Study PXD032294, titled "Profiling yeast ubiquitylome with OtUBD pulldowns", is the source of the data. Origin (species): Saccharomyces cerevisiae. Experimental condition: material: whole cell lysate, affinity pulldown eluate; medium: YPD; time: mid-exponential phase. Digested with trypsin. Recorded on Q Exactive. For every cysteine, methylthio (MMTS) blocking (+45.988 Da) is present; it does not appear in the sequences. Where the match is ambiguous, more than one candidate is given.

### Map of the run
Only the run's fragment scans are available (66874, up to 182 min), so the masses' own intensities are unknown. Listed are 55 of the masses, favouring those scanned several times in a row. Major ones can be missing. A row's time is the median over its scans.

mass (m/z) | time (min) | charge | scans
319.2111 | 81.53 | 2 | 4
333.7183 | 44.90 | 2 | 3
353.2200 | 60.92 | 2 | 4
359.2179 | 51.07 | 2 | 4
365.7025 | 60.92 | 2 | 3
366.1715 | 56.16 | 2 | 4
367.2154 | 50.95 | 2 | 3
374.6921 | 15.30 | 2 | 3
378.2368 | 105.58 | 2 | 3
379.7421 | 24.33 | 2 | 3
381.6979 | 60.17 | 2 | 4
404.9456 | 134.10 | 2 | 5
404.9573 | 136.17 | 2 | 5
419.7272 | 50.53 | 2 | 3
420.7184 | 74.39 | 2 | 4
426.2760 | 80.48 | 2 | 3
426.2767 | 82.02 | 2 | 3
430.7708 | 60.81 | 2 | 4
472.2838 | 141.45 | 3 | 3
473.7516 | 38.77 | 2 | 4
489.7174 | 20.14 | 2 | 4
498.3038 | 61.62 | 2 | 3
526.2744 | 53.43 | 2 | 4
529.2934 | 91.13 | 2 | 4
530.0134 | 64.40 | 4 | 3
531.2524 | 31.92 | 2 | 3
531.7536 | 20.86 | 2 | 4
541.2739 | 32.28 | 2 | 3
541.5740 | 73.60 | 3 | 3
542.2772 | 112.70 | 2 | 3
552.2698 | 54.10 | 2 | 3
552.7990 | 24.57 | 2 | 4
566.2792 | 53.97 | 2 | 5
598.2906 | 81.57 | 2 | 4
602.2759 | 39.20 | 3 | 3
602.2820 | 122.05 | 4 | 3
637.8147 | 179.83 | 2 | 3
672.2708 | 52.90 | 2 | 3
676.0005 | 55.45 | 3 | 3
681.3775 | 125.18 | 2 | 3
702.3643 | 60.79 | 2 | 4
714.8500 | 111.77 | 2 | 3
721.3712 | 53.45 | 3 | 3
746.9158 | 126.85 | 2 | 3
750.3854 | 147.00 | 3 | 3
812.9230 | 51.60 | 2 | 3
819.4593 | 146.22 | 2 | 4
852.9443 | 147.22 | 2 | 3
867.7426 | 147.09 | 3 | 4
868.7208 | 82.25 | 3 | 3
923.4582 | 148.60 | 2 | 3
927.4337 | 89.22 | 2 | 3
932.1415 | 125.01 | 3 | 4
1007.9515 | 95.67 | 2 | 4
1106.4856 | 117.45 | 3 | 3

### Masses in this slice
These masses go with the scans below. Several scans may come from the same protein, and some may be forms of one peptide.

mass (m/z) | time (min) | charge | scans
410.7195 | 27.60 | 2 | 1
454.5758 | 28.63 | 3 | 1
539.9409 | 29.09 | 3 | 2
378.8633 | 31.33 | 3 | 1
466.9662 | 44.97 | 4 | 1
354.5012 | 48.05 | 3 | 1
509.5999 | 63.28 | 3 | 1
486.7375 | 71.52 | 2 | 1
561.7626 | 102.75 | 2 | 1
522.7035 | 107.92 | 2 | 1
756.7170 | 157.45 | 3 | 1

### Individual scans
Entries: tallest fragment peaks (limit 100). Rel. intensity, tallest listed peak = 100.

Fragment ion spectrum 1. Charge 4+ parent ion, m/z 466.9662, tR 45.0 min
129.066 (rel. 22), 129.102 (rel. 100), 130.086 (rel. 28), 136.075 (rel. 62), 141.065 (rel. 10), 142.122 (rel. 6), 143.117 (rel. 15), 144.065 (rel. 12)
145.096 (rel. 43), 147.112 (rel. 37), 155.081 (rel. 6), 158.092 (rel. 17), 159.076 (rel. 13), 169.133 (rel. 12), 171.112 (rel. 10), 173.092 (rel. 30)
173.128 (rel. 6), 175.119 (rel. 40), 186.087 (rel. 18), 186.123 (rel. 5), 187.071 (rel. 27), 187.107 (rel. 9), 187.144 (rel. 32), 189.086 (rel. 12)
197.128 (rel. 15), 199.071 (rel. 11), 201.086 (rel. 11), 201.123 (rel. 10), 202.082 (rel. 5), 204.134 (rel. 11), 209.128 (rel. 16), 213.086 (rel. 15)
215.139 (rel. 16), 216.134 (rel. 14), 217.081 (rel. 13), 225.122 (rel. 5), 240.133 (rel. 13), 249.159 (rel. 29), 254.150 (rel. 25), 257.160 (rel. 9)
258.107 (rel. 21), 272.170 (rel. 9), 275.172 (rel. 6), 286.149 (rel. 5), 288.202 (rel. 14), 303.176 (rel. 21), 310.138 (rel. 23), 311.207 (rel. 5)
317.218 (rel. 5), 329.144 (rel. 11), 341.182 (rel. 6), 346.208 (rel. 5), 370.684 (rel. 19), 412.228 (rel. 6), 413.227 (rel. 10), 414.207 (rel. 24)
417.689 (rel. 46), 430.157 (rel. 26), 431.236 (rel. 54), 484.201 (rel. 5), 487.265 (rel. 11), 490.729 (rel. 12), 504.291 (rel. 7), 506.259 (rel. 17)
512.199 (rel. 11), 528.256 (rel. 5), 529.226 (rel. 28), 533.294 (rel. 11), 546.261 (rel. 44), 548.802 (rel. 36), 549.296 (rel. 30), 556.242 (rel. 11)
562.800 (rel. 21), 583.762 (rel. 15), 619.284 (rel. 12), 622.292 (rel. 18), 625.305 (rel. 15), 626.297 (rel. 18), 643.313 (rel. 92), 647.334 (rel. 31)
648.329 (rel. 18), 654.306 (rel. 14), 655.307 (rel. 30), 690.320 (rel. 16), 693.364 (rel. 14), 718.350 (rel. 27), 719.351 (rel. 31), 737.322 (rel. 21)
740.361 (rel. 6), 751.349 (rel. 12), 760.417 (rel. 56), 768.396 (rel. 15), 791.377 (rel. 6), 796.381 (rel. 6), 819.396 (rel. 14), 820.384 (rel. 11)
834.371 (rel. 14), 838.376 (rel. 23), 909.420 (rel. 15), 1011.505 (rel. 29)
Match: NAEDVVAGEAASSDHHQK
Estimated probability: 0.99
Source protein: Y' element ATP-dependent helicase protein 1 copy 6 (YRF1-6, P53819) (or a close relative)
Explained peaks: 129.102 y1-H2O; 130.086 y1-NH3; 147.112 y1; 158.092 a2; 186.087 b2; 257.160 y2-H2O; 275.172 y2; 412.228 y3; 430.157 b4; 490.729 y9(2+); 512.199 b5-NH3; 529.226 b5; 549.296 y4; 583.762 y11(2+); 619.284 y12(2+); 718.350 y14(2+); 751.349 y6; 820.384 y7-H2O; 838.376 y7; 909.420 y8

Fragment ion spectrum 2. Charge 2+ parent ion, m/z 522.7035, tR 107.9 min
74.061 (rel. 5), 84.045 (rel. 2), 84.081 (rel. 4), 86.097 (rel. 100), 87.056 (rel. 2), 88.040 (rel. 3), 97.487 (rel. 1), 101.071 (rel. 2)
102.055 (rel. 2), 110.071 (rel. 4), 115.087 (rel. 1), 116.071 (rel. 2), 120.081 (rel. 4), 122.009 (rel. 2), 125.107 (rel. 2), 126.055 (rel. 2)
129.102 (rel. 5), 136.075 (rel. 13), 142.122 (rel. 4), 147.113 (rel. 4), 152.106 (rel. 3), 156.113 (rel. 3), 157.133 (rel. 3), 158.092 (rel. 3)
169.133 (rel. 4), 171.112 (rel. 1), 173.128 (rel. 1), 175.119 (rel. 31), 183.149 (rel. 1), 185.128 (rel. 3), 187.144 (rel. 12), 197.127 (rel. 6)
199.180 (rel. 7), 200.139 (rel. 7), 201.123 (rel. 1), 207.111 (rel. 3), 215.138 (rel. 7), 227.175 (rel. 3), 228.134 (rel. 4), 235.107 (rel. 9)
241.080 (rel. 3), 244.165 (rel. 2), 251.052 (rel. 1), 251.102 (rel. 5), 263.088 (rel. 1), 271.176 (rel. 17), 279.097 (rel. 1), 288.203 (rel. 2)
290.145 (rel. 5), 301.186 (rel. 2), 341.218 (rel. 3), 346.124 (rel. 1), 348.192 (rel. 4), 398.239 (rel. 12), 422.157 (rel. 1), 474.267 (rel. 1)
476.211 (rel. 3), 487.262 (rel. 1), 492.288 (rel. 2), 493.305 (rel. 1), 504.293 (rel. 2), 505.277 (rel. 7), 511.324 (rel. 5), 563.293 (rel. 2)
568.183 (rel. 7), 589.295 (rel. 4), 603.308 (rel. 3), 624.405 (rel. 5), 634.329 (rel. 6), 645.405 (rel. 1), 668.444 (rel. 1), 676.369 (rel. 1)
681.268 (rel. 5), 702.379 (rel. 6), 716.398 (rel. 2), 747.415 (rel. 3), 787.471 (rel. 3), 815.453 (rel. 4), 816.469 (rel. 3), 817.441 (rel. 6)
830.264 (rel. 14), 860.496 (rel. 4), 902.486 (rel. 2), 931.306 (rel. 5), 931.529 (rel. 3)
Match: LTCLCEDR
Estimated probability: 0.99
Source protein: ADP-ribosylation factor GTPase-activating protein GCS1 (GCS1, P35197)
Explained peaks: 74.061 Imm-T; 84.045 Imm-E-H2O; 86.097 Imm-L/I; 88.040 Imm-D; 102.055 Imm-E; 158.092 y1-NH3; 175.119 y1; 187.144 a2; 197.127 b2-H2O; 215.138 b2; 251.052 TC internal; 263.088 CL internal; 290.145 y2; 346.124 b3-H2O; 568.183 y4; 681.268 y5; 830.264 y6; 931.306 y7
Another precursor seems to contribute: NLLLLGEDR, 2+, precursor 521.80. Ions: 228.134 b2; 341.218 b3; 476.211 y4; 589.295 y5; 624.405 b6; 702.379 y6

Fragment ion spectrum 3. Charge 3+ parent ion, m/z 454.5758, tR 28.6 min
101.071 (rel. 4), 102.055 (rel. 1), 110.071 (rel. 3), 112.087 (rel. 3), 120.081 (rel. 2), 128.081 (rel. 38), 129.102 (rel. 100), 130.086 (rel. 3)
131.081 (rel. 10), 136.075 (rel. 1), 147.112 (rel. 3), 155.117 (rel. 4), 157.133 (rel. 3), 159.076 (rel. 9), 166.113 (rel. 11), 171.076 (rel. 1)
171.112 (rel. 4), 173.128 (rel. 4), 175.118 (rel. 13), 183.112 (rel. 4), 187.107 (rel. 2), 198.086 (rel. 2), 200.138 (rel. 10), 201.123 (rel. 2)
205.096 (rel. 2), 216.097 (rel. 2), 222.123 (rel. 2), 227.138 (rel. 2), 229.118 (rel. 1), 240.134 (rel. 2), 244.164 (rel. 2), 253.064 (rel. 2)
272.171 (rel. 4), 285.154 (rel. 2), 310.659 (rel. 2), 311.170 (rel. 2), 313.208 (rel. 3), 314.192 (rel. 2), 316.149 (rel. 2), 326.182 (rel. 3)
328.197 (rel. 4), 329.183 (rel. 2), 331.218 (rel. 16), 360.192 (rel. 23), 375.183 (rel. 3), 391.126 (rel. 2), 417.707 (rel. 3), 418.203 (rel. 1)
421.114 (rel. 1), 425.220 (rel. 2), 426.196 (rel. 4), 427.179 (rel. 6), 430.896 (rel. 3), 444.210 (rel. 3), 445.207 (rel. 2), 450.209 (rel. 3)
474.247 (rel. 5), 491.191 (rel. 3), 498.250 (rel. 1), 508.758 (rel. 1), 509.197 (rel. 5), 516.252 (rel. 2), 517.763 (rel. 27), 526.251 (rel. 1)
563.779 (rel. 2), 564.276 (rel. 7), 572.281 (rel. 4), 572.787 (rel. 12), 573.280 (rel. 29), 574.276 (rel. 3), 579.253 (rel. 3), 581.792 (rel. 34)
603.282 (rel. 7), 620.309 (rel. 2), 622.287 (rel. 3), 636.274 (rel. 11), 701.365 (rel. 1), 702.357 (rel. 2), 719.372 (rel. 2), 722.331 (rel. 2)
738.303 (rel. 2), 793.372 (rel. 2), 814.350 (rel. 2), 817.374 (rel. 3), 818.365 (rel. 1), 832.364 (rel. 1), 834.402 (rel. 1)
Match: AKQSLDVSSDRR
Estimated probability: 0.99
Source protein: Large ribosomal subunit protein uL24B (RPL26B, P53221) (or a close relative)
Explained peaks: 101.071 Imm-Q; 112.087 Imm-R-NH3; 166.113 y2(2+); 173.128 SL-CO internal; 175.118 y1; 183.112 b2-NH3; 187.107 VS internal; 198.086 QS-H2O internal; 200.138 b2; 201.123 SL internal; 216.097 QS internal; 229.118 LD internal; 310.659 y5(2+); 311.170 b3-NH3; 313.208 y2-H2O; 314.192 y2-NH3; 316.149 SLD internal; 328.197 b3; 329.183 QSL internal; 331.218 y2; 360.192 y6(2+); 417.707 y7(2+); 430.896 y11(3+); 444.210 QSLD internal; 474.247 y8(2+); 508.758 y9-H2O(2+); 516.252 b10(2+); 517.763 y9(2+); 572.787 y10-H2O(2+); 573.280 y10-NH3(2+); 581.792 y10(2+); 603.282 y5-NH3; 620.309 y5; 701.365 y6-H2O; 719.372 y6; 817.374 y7-NH3; 834.402 y7

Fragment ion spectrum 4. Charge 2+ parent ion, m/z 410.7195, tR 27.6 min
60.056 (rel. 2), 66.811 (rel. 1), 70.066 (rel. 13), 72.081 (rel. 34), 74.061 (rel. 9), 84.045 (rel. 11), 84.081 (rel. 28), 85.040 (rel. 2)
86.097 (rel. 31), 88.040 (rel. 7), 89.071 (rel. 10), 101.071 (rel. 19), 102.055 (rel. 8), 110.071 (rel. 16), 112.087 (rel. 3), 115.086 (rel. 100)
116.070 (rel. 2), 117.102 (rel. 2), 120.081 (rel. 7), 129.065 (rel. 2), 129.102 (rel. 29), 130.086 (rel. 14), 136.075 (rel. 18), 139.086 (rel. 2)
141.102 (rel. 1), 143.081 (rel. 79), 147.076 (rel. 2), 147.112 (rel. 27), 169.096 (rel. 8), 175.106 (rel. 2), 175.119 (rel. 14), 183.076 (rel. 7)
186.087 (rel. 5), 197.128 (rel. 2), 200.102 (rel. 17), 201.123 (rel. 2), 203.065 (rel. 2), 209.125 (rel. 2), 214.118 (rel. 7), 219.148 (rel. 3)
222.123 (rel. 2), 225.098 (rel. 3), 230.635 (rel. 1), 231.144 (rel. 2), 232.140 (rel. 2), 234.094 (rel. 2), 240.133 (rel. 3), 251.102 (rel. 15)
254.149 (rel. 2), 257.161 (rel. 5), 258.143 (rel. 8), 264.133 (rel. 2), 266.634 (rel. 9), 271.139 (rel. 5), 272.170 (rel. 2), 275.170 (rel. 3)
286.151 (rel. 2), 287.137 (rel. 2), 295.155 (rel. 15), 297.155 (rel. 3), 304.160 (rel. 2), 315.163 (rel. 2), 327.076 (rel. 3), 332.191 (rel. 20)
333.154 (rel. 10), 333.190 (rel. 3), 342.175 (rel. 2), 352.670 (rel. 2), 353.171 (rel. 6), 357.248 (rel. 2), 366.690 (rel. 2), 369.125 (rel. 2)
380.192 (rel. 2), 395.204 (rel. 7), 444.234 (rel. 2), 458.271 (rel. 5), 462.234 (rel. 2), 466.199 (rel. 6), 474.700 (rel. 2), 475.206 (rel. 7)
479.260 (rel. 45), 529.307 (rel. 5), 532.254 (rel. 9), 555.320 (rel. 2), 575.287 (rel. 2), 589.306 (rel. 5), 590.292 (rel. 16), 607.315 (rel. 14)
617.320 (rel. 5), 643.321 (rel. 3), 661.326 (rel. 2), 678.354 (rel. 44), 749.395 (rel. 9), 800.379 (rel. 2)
Match: AAAQFGQK
Estimated probability: 0.99
Source protein: ADP-ribosylation factor GTPase-activating protein GCS1 (GCS1, P35197)
Explained peaks: 84.045 Imm-Q-NH3; 84.081 Imm-K-NH3; 101.071 Imm-Q; 115.086 a2; 120.081 Imm-F; 129.102 y1-H2O; 130.086 y1-NH3; 143.081 b2; 147.112 y1; 186.087 GQ internal; 200.102 AQ internal; 214.118 b3; 240.133 y4(2+); 257.161 y2-H2O; 258.143 y2-NH3; 271.139 AAQ internal; 275.170 y2; 304.160 y5(2+); 315.163 y3-NH3; 332.191 y3; 333.154 QFG internal; 342.175 b4; 366.690 y7-NH3(2+); 462.234 y4-NH3; 479.260 y4; 590.292 y5-NH3; 607.315 y5; 661.326 y6-NH3; 678.354 y6; 749.395 y7

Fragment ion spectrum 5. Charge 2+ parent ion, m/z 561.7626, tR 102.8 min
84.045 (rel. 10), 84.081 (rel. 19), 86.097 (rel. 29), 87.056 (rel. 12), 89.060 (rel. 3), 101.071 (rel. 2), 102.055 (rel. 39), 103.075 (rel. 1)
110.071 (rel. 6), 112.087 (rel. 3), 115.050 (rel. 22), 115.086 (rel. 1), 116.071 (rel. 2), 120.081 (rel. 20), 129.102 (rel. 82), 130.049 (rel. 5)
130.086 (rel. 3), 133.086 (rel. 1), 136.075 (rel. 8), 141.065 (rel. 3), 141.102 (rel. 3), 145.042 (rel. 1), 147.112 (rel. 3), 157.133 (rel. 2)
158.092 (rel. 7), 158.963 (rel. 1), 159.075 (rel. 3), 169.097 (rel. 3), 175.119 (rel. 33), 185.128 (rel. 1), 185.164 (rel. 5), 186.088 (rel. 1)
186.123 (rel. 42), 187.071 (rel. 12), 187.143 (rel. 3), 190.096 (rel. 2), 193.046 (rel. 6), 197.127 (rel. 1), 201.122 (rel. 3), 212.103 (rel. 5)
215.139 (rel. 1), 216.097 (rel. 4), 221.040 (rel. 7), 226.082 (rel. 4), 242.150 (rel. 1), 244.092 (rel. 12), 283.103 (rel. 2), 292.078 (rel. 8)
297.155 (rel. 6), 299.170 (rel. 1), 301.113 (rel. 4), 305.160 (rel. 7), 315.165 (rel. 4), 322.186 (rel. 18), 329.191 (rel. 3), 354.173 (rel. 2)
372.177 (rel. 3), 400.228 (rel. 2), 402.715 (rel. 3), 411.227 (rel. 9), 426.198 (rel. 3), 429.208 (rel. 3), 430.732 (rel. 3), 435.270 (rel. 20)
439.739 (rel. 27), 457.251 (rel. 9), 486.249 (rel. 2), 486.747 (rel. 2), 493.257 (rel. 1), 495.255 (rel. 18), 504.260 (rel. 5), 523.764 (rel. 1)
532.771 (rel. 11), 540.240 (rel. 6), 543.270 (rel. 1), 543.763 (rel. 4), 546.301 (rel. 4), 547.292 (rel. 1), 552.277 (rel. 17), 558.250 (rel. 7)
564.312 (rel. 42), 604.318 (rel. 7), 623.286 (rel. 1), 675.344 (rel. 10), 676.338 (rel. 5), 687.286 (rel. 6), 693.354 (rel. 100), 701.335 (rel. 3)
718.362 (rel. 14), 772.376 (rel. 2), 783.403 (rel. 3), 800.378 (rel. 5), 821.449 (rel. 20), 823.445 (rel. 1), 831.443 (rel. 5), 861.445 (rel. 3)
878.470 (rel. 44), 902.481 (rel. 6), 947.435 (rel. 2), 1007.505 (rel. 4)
Match: ACALNFGAGPR
Estimated probability: 0.99
Source protein: Y' element ATP-dependent helicase protein 1 copy 6 (YRF1-6, P53819) (or a close relative)
Explained peaks: 86.097 Imm-L/I; 87.056 Imm-N; 112.087 Imm-R-NH3; 120.081 Imm-F; 158.092 y1-NH3; 175.119 y1; 193.046 a2; 221.040 b2; 292.078 b3; 329.191 y3; 400.228 y4; 457.251 y5; 604.318 y6; 701.335 y7-NH3; 718.362 y7; 831.443 y8; 902.481 y9

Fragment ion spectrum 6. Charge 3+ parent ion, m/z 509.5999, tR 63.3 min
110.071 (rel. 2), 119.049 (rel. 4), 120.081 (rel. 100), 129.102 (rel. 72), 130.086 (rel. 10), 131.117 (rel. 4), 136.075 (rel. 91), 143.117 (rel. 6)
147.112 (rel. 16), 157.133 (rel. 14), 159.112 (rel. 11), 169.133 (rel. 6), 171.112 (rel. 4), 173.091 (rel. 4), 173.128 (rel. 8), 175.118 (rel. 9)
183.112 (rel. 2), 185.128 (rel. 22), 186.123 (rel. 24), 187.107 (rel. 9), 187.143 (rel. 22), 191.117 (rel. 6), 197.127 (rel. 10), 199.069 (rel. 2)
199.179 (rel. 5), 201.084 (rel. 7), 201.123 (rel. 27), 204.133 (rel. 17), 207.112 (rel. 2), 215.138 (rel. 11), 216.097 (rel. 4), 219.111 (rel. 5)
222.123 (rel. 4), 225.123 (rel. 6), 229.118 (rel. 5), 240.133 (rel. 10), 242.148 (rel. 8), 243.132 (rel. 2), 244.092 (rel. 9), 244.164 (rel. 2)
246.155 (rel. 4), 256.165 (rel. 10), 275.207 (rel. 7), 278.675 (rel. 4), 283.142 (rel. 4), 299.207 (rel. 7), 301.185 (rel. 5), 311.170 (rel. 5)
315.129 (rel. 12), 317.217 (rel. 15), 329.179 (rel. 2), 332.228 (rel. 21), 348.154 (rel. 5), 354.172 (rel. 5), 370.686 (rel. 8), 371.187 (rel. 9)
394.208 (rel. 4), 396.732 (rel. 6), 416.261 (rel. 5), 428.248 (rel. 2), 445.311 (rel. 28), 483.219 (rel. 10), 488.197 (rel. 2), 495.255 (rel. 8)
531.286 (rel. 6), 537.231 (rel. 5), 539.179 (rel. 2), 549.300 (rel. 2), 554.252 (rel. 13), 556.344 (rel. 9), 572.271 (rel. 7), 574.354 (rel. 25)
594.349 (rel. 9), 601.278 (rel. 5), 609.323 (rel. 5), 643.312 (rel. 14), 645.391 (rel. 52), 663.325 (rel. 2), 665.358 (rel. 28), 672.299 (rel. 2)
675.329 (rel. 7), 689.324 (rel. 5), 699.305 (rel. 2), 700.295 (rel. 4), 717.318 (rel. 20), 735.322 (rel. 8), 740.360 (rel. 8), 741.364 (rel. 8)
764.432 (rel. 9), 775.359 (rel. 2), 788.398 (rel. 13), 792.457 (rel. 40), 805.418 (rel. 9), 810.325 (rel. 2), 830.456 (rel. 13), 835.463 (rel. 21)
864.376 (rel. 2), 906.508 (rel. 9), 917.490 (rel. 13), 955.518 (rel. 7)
Match: EKNEAYFAELGKK
Estimated probability: 0.99
Source protein: ADP-ribosylation factor GTPase-activating protein GCS1 (GCS1, P35197)
Explained peaks: 120.081 Imm-F; 129.102 y1-H2O; 130.086 y1-NH3; 136.075 Imm-Y; 143.117 LG-CO internal; 147.112 y1; 171.112 LG internal; 173.091 EA-CO internal; 186.123 GK internal; 191.117 FA-CO internal; 201.084 EA internal; 215.138 EL-CO internal; 216.097 NE-CO internal; 219.111 FA internal; 225.123 EL-H2O internal; 240.133 b2-H2O; 243.132 EL internal; 244.092 NE internal; 275.207 y2; 278.675 y5-H2O(2+); 299.207 LGK internal; 315.129 NEA internal; 332.228 y3; 348.154 FAE internal; 354.172 b3-H2O; 396.732 y7(2+); 428.248 ELGK internal; 445.311 y4; 483.219 b4-H2O; 554.252 b5-H2O; 556.344 y5-H2O; 572.271 b5; 574.354 y5; 645.391 y6; 717.318 b6-H2O; 735.322 b6; 792.457 y7; 864.376 b7-H2O; 955.518 y8

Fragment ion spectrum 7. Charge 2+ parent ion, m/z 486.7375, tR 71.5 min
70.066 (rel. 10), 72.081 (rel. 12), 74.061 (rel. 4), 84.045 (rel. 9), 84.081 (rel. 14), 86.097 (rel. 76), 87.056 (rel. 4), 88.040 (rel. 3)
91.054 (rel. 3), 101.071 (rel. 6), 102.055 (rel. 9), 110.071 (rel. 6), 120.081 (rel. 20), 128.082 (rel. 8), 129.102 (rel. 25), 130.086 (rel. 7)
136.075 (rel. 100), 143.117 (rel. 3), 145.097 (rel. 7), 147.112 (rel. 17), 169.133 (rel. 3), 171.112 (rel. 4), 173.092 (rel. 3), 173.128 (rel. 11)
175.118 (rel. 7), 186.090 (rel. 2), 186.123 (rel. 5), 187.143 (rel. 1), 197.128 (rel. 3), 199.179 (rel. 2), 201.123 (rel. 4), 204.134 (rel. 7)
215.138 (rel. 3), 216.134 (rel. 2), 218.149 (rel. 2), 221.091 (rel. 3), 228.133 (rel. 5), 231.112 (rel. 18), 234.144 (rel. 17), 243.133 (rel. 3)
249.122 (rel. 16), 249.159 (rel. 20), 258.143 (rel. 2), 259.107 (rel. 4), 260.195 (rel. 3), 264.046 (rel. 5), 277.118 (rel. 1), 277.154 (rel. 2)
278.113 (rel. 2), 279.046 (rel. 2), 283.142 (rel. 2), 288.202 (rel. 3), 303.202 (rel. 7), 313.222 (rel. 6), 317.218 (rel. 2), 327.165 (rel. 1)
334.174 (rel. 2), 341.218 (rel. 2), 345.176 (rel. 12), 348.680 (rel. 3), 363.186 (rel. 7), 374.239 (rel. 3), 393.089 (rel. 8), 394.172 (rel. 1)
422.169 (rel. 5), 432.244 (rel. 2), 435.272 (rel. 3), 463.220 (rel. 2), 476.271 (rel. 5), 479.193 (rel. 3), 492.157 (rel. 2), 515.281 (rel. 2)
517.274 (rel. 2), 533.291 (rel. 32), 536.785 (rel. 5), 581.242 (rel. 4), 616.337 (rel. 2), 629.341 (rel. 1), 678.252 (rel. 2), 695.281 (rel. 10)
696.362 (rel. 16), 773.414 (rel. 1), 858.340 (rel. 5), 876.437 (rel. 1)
Match: EFYGLESK
Estimated probability: 0.99
Source protein: Y' element ATP-dependent helicase protein 1 copy 6 (YRF1-6, P53819) (or a close relative)
Explained peaks: 84.045 Imm-E-H2O; 84.081 Imm-K-NH3; 86.097 Imm-L/I; 102.055 a1; 120.081 Imm-F; 129.102 y1-H2O; 130.086 y1-NH3; 136.075 Imm-Y; 143.117 GL-CO internal; 147.112 y1; 171.112 GL internal; 215.138 LE-CO internal; 216.134 y2-H2O; 221.091 YG internal; 234.144 y2; 243.133 LE internal; 249.122 a2; 258.143 y5-H2O(2+); 259.107 b2-H2O; 277.118 b2; 334.174 YGL internal; 345.176 y3-H2O; 348.680 y6(2+); 363.186 y3; 422.169 b3-H2O; 463.220 YGLE internal; 476.271 y4; 479.193 b4-H2O; 515.281 y5-H2O; 533.291 y5; 696.362 y6

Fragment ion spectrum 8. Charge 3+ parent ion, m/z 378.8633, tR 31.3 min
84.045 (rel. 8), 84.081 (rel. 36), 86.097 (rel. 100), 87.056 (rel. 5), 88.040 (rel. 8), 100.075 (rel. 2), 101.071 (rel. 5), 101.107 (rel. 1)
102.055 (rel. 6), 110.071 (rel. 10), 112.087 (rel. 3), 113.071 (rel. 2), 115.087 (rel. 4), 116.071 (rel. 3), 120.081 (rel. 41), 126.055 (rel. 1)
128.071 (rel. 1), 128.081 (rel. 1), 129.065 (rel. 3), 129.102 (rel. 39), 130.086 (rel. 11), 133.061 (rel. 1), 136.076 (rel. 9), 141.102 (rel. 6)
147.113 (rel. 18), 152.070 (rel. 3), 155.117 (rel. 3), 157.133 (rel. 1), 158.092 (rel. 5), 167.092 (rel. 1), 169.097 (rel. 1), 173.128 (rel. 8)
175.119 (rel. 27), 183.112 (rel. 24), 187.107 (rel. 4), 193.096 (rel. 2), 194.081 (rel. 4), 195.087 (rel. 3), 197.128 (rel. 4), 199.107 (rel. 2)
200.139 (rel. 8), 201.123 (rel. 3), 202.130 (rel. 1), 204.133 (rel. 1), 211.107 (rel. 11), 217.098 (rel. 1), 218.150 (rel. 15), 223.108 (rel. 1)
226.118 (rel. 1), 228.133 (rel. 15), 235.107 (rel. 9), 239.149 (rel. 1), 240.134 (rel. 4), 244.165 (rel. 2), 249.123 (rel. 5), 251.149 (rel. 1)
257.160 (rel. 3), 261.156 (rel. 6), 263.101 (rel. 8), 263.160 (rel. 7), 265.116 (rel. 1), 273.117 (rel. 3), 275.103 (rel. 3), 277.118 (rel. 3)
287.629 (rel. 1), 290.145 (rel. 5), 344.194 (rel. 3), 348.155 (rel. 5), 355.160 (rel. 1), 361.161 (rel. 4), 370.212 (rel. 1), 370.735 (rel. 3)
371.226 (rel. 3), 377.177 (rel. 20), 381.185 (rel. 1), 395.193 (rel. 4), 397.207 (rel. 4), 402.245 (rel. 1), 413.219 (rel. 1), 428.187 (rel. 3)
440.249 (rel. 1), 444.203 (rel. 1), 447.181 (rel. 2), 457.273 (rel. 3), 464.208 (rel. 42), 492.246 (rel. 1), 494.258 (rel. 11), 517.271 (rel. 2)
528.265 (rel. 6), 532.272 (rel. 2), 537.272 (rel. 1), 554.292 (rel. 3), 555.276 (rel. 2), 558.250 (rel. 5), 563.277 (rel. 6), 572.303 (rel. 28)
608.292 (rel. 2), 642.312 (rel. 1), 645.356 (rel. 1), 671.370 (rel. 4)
Match: KQSLDVSSDR
Estimated probability: 0.99
Source protein: Large ribosomal subunit protein uL24B (RPL26B, P53221) (or a close relative)
Explained peaks: 84.045 Imm-Q-NH3; 84.081 Imm-K-NH3; 86.097 Imm-L/I; 88.040 Imm-D; 101.071 Imm-Q; 101.107 a1; 112.087 Imm-R-NH3; 120.081 b2-H2O(2+); 158.092 y1-NH3; 169.097 VS-H2O internal; 173.128 SL-CO internal; 175.119 y1; 183.112 SL-H2O internal; 187.107 VS internal; 201.123 SL internal; 239.149 b2-H2O; 240.134 b2-NH3; 257.160 b2; 273.117 y2-NH3; 290.145 y2; 344.194 b3; 377.177 y3; 440.249 b4-NH3; 447.181 y4-NH3; 457.273 b4; 464.208 y4; 554.292 b5-H2O; 555.276 b5-NH3; 563.277 y5; 572.303 b5; 671.370 b6

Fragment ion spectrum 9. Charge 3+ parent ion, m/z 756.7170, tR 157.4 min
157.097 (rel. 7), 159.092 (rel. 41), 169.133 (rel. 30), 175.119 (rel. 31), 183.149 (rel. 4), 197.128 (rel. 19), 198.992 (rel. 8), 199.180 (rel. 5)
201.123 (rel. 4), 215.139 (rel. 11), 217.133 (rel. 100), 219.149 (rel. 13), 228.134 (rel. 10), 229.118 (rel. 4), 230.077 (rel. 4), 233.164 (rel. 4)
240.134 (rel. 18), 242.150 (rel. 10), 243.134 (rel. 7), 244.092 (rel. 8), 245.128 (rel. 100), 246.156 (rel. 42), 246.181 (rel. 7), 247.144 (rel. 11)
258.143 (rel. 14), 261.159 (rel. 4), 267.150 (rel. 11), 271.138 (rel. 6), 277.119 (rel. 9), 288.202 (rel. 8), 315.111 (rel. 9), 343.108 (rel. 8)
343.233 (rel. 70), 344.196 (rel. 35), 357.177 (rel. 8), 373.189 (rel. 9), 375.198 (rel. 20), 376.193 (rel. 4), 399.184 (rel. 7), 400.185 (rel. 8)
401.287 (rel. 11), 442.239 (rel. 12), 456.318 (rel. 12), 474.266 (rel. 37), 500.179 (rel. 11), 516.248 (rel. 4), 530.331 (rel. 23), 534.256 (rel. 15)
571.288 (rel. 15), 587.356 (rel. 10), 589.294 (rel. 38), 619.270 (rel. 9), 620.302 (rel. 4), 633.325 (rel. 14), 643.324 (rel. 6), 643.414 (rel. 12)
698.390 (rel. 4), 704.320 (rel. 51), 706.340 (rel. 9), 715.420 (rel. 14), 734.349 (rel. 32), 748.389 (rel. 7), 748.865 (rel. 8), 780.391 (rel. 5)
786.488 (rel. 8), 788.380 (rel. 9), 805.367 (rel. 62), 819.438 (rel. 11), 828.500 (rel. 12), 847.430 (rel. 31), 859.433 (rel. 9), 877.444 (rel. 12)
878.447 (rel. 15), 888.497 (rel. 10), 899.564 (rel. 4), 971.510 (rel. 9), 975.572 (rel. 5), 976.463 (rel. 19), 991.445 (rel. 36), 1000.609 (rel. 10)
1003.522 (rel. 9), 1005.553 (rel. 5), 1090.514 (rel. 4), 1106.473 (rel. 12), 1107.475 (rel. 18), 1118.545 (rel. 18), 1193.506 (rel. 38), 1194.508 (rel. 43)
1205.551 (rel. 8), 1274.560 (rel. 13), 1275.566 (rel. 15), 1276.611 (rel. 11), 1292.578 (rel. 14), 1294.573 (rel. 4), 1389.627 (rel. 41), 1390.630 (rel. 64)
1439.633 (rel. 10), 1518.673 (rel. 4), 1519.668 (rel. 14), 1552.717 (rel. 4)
Match: RGIDEYLENDSFLQMIPVK via the M+1 peak
Estimated probability: 0.99
Source protein: Y' element ATP-dependent helicase protein 1 copy 6 (YRF1-6, P53819) (or a close relative)
Explained peaks: 246.181 y2; 343.233 y3; 442.239 b4; 456.318 y4; 571.288 b5; 587.356 y5; 698.390 y6-NH3; 715.420 y6; 734.349 b6; 819.438 a7; 828.500 y7; 847.430 b7; 975.572 y8; 976.463 b8; 1090.514 b9; 1205.551 b10; 1274.560 b11-H2O; 1275.566 b11-NH3; 1292.578 b11; 1439.633 b12; 1552.717 b13

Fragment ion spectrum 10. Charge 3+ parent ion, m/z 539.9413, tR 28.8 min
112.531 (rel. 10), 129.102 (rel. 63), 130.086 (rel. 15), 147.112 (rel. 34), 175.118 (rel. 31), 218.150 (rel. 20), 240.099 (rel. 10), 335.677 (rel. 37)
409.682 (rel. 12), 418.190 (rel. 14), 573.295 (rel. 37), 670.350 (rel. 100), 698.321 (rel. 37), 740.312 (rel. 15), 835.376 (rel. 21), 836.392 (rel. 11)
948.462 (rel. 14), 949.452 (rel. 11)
Match: NQSRPDHLPPSQGGK
Estimated probability: 0.90
Source protein: ADP-ribosylation factor GTPase-activating protein GCS1 (GCS1, P35197)
Explained peaks: 129.102 y1-H2O; 130.086 y1-NH3; 147.112 y1; 335.677 y7(2+); 409.682 b7-NH3(2+); 418.190 b7(2+); 573.295 y6; 670.350 y7; 698.321 b6; 835.376 b7; 948.462 b8

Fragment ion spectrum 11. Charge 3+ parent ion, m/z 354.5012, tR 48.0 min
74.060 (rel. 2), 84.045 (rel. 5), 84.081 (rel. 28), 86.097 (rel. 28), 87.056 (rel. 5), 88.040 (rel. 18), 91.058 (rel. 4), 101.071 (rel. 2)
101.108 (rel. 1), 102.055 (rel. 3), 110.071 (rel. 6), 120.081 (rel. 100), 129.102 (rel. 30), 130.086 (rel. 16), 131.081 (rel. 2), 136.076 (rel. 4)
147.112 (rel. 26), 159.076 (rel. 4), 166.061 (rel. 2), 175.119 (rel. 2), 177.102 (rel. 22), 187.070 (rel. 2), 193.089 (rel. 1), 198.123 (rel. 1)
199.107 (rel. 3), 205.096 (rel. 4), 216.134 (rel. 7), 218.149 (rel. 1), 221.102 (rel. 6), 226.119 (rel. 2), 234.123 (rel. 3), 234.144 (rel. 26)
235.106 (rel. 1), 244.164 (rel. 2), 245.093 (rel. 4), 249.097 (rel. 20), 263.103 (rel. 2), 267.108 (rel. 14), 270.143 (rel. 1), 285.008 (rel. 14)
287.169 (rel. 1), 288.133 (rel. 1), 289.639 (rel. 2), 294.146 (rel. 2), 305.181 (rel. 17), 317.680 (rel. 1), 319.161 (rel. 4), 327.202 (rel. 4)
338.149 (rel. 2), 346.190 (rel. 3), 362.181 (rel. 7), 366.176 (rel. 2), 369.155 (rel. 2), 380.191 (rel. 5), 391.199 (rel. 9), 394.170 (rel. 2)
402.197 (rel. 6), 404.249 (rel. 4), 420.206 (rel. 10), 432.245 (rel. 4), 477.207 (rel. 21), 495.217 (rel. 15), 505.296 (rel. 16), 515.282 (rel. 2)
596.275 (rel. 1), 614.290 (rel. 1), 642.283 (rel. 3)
Match: EHLDFDASK
Estimated probability: 0.99
Source protein: ADP-ribosylation factor GTPase-activating protein GCS1 (GCS1, P35197)
Explained peaks: 74.060 y1(2+); 84.045 Imm-E-H2O; 84.081 Imm-K-NH3; 86.097 Imm-L/I; 88.040 Imm-D; 101.108 Imm-K; 102.055 a1; 110.071 Imm-H; 120.081 Imm-F; 129.102 y1-H2O; 130.086 y1-NH3; 131.081 AS-CO internal; 147.112 y1; 159.076 AS internal; 187.070 DA internal; 216.134 y2-H2O; 234.144 y2; 235.106 DF-CO internal; 249.097 b2-H2O; 263.103 DF internal; 267.108 b2; 287.169 y3-H2O; 305.181 y3; 362.181 b3-H2O; 366.176 HLD internal; 380.191 b3; 402.197 y4-H2O; 420.206 y4; 477.207 b4-H2O; 495.217 b4; 614.290 a5; 642.283 b5

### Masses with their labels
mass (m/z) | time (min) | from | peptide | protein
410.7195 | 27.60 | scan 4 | AAAQFGQK | GCS1
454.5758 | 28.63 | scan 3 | AKQSLDVSSDRR | RPL26B (or a close relative)
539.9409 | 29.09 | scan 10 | NQSRPDHLPPSQGGK | GCS1
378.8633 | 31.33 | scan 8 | KQSLDVSSDR | RPL26B (or a close relative)
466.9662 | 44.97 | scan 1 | NAEDVVAGEAASSDHHQK | YRF1-6 (or a close relative)
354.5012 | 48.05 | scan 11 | EHLDFDASK | GCS1
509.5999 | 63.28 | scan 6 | EKNEAYFAELGKK | GCS1
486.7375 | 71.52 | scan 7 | EFYGLESK | YRF1-6 (or a close relative)
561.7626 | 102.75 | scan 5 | ACALNFGAGPR | YRF1-6 (or a close relative)
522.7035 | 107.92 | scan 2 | LTCLCEDR | GCS1
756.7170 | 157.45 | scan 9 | RGIDEYLENDSFLQMIPVK via the M+1 peak | YRF1-6 (or a close relative)

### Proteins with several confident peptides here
- Scans 1, 5, 7 and 9: 4 peptides of Y' element ATP-dependent helicase protein 1 copy 6 (YRF1-6, P53819). These scans cover residues 335-345, 509-527, 801-818 and 1235-1242 of its 1859 residues. Each could also come from a close relative.
- Scans 2, 4, 6, 10 and 11: 5 peptides of ADP-ribosylation factor GTPase-activating protein GCS1 (GCS1, P35197). These scans cover residues 118-125, 131-139, 183-210 and 288-295 of its 352 residues.
- Scans 3 and 8: 2 peptides of Large ribosomal subunit protein uL24B (RPL26B, P53221). These scans cover residues 2-13 of its 127 residues. Each could also come from a close relative.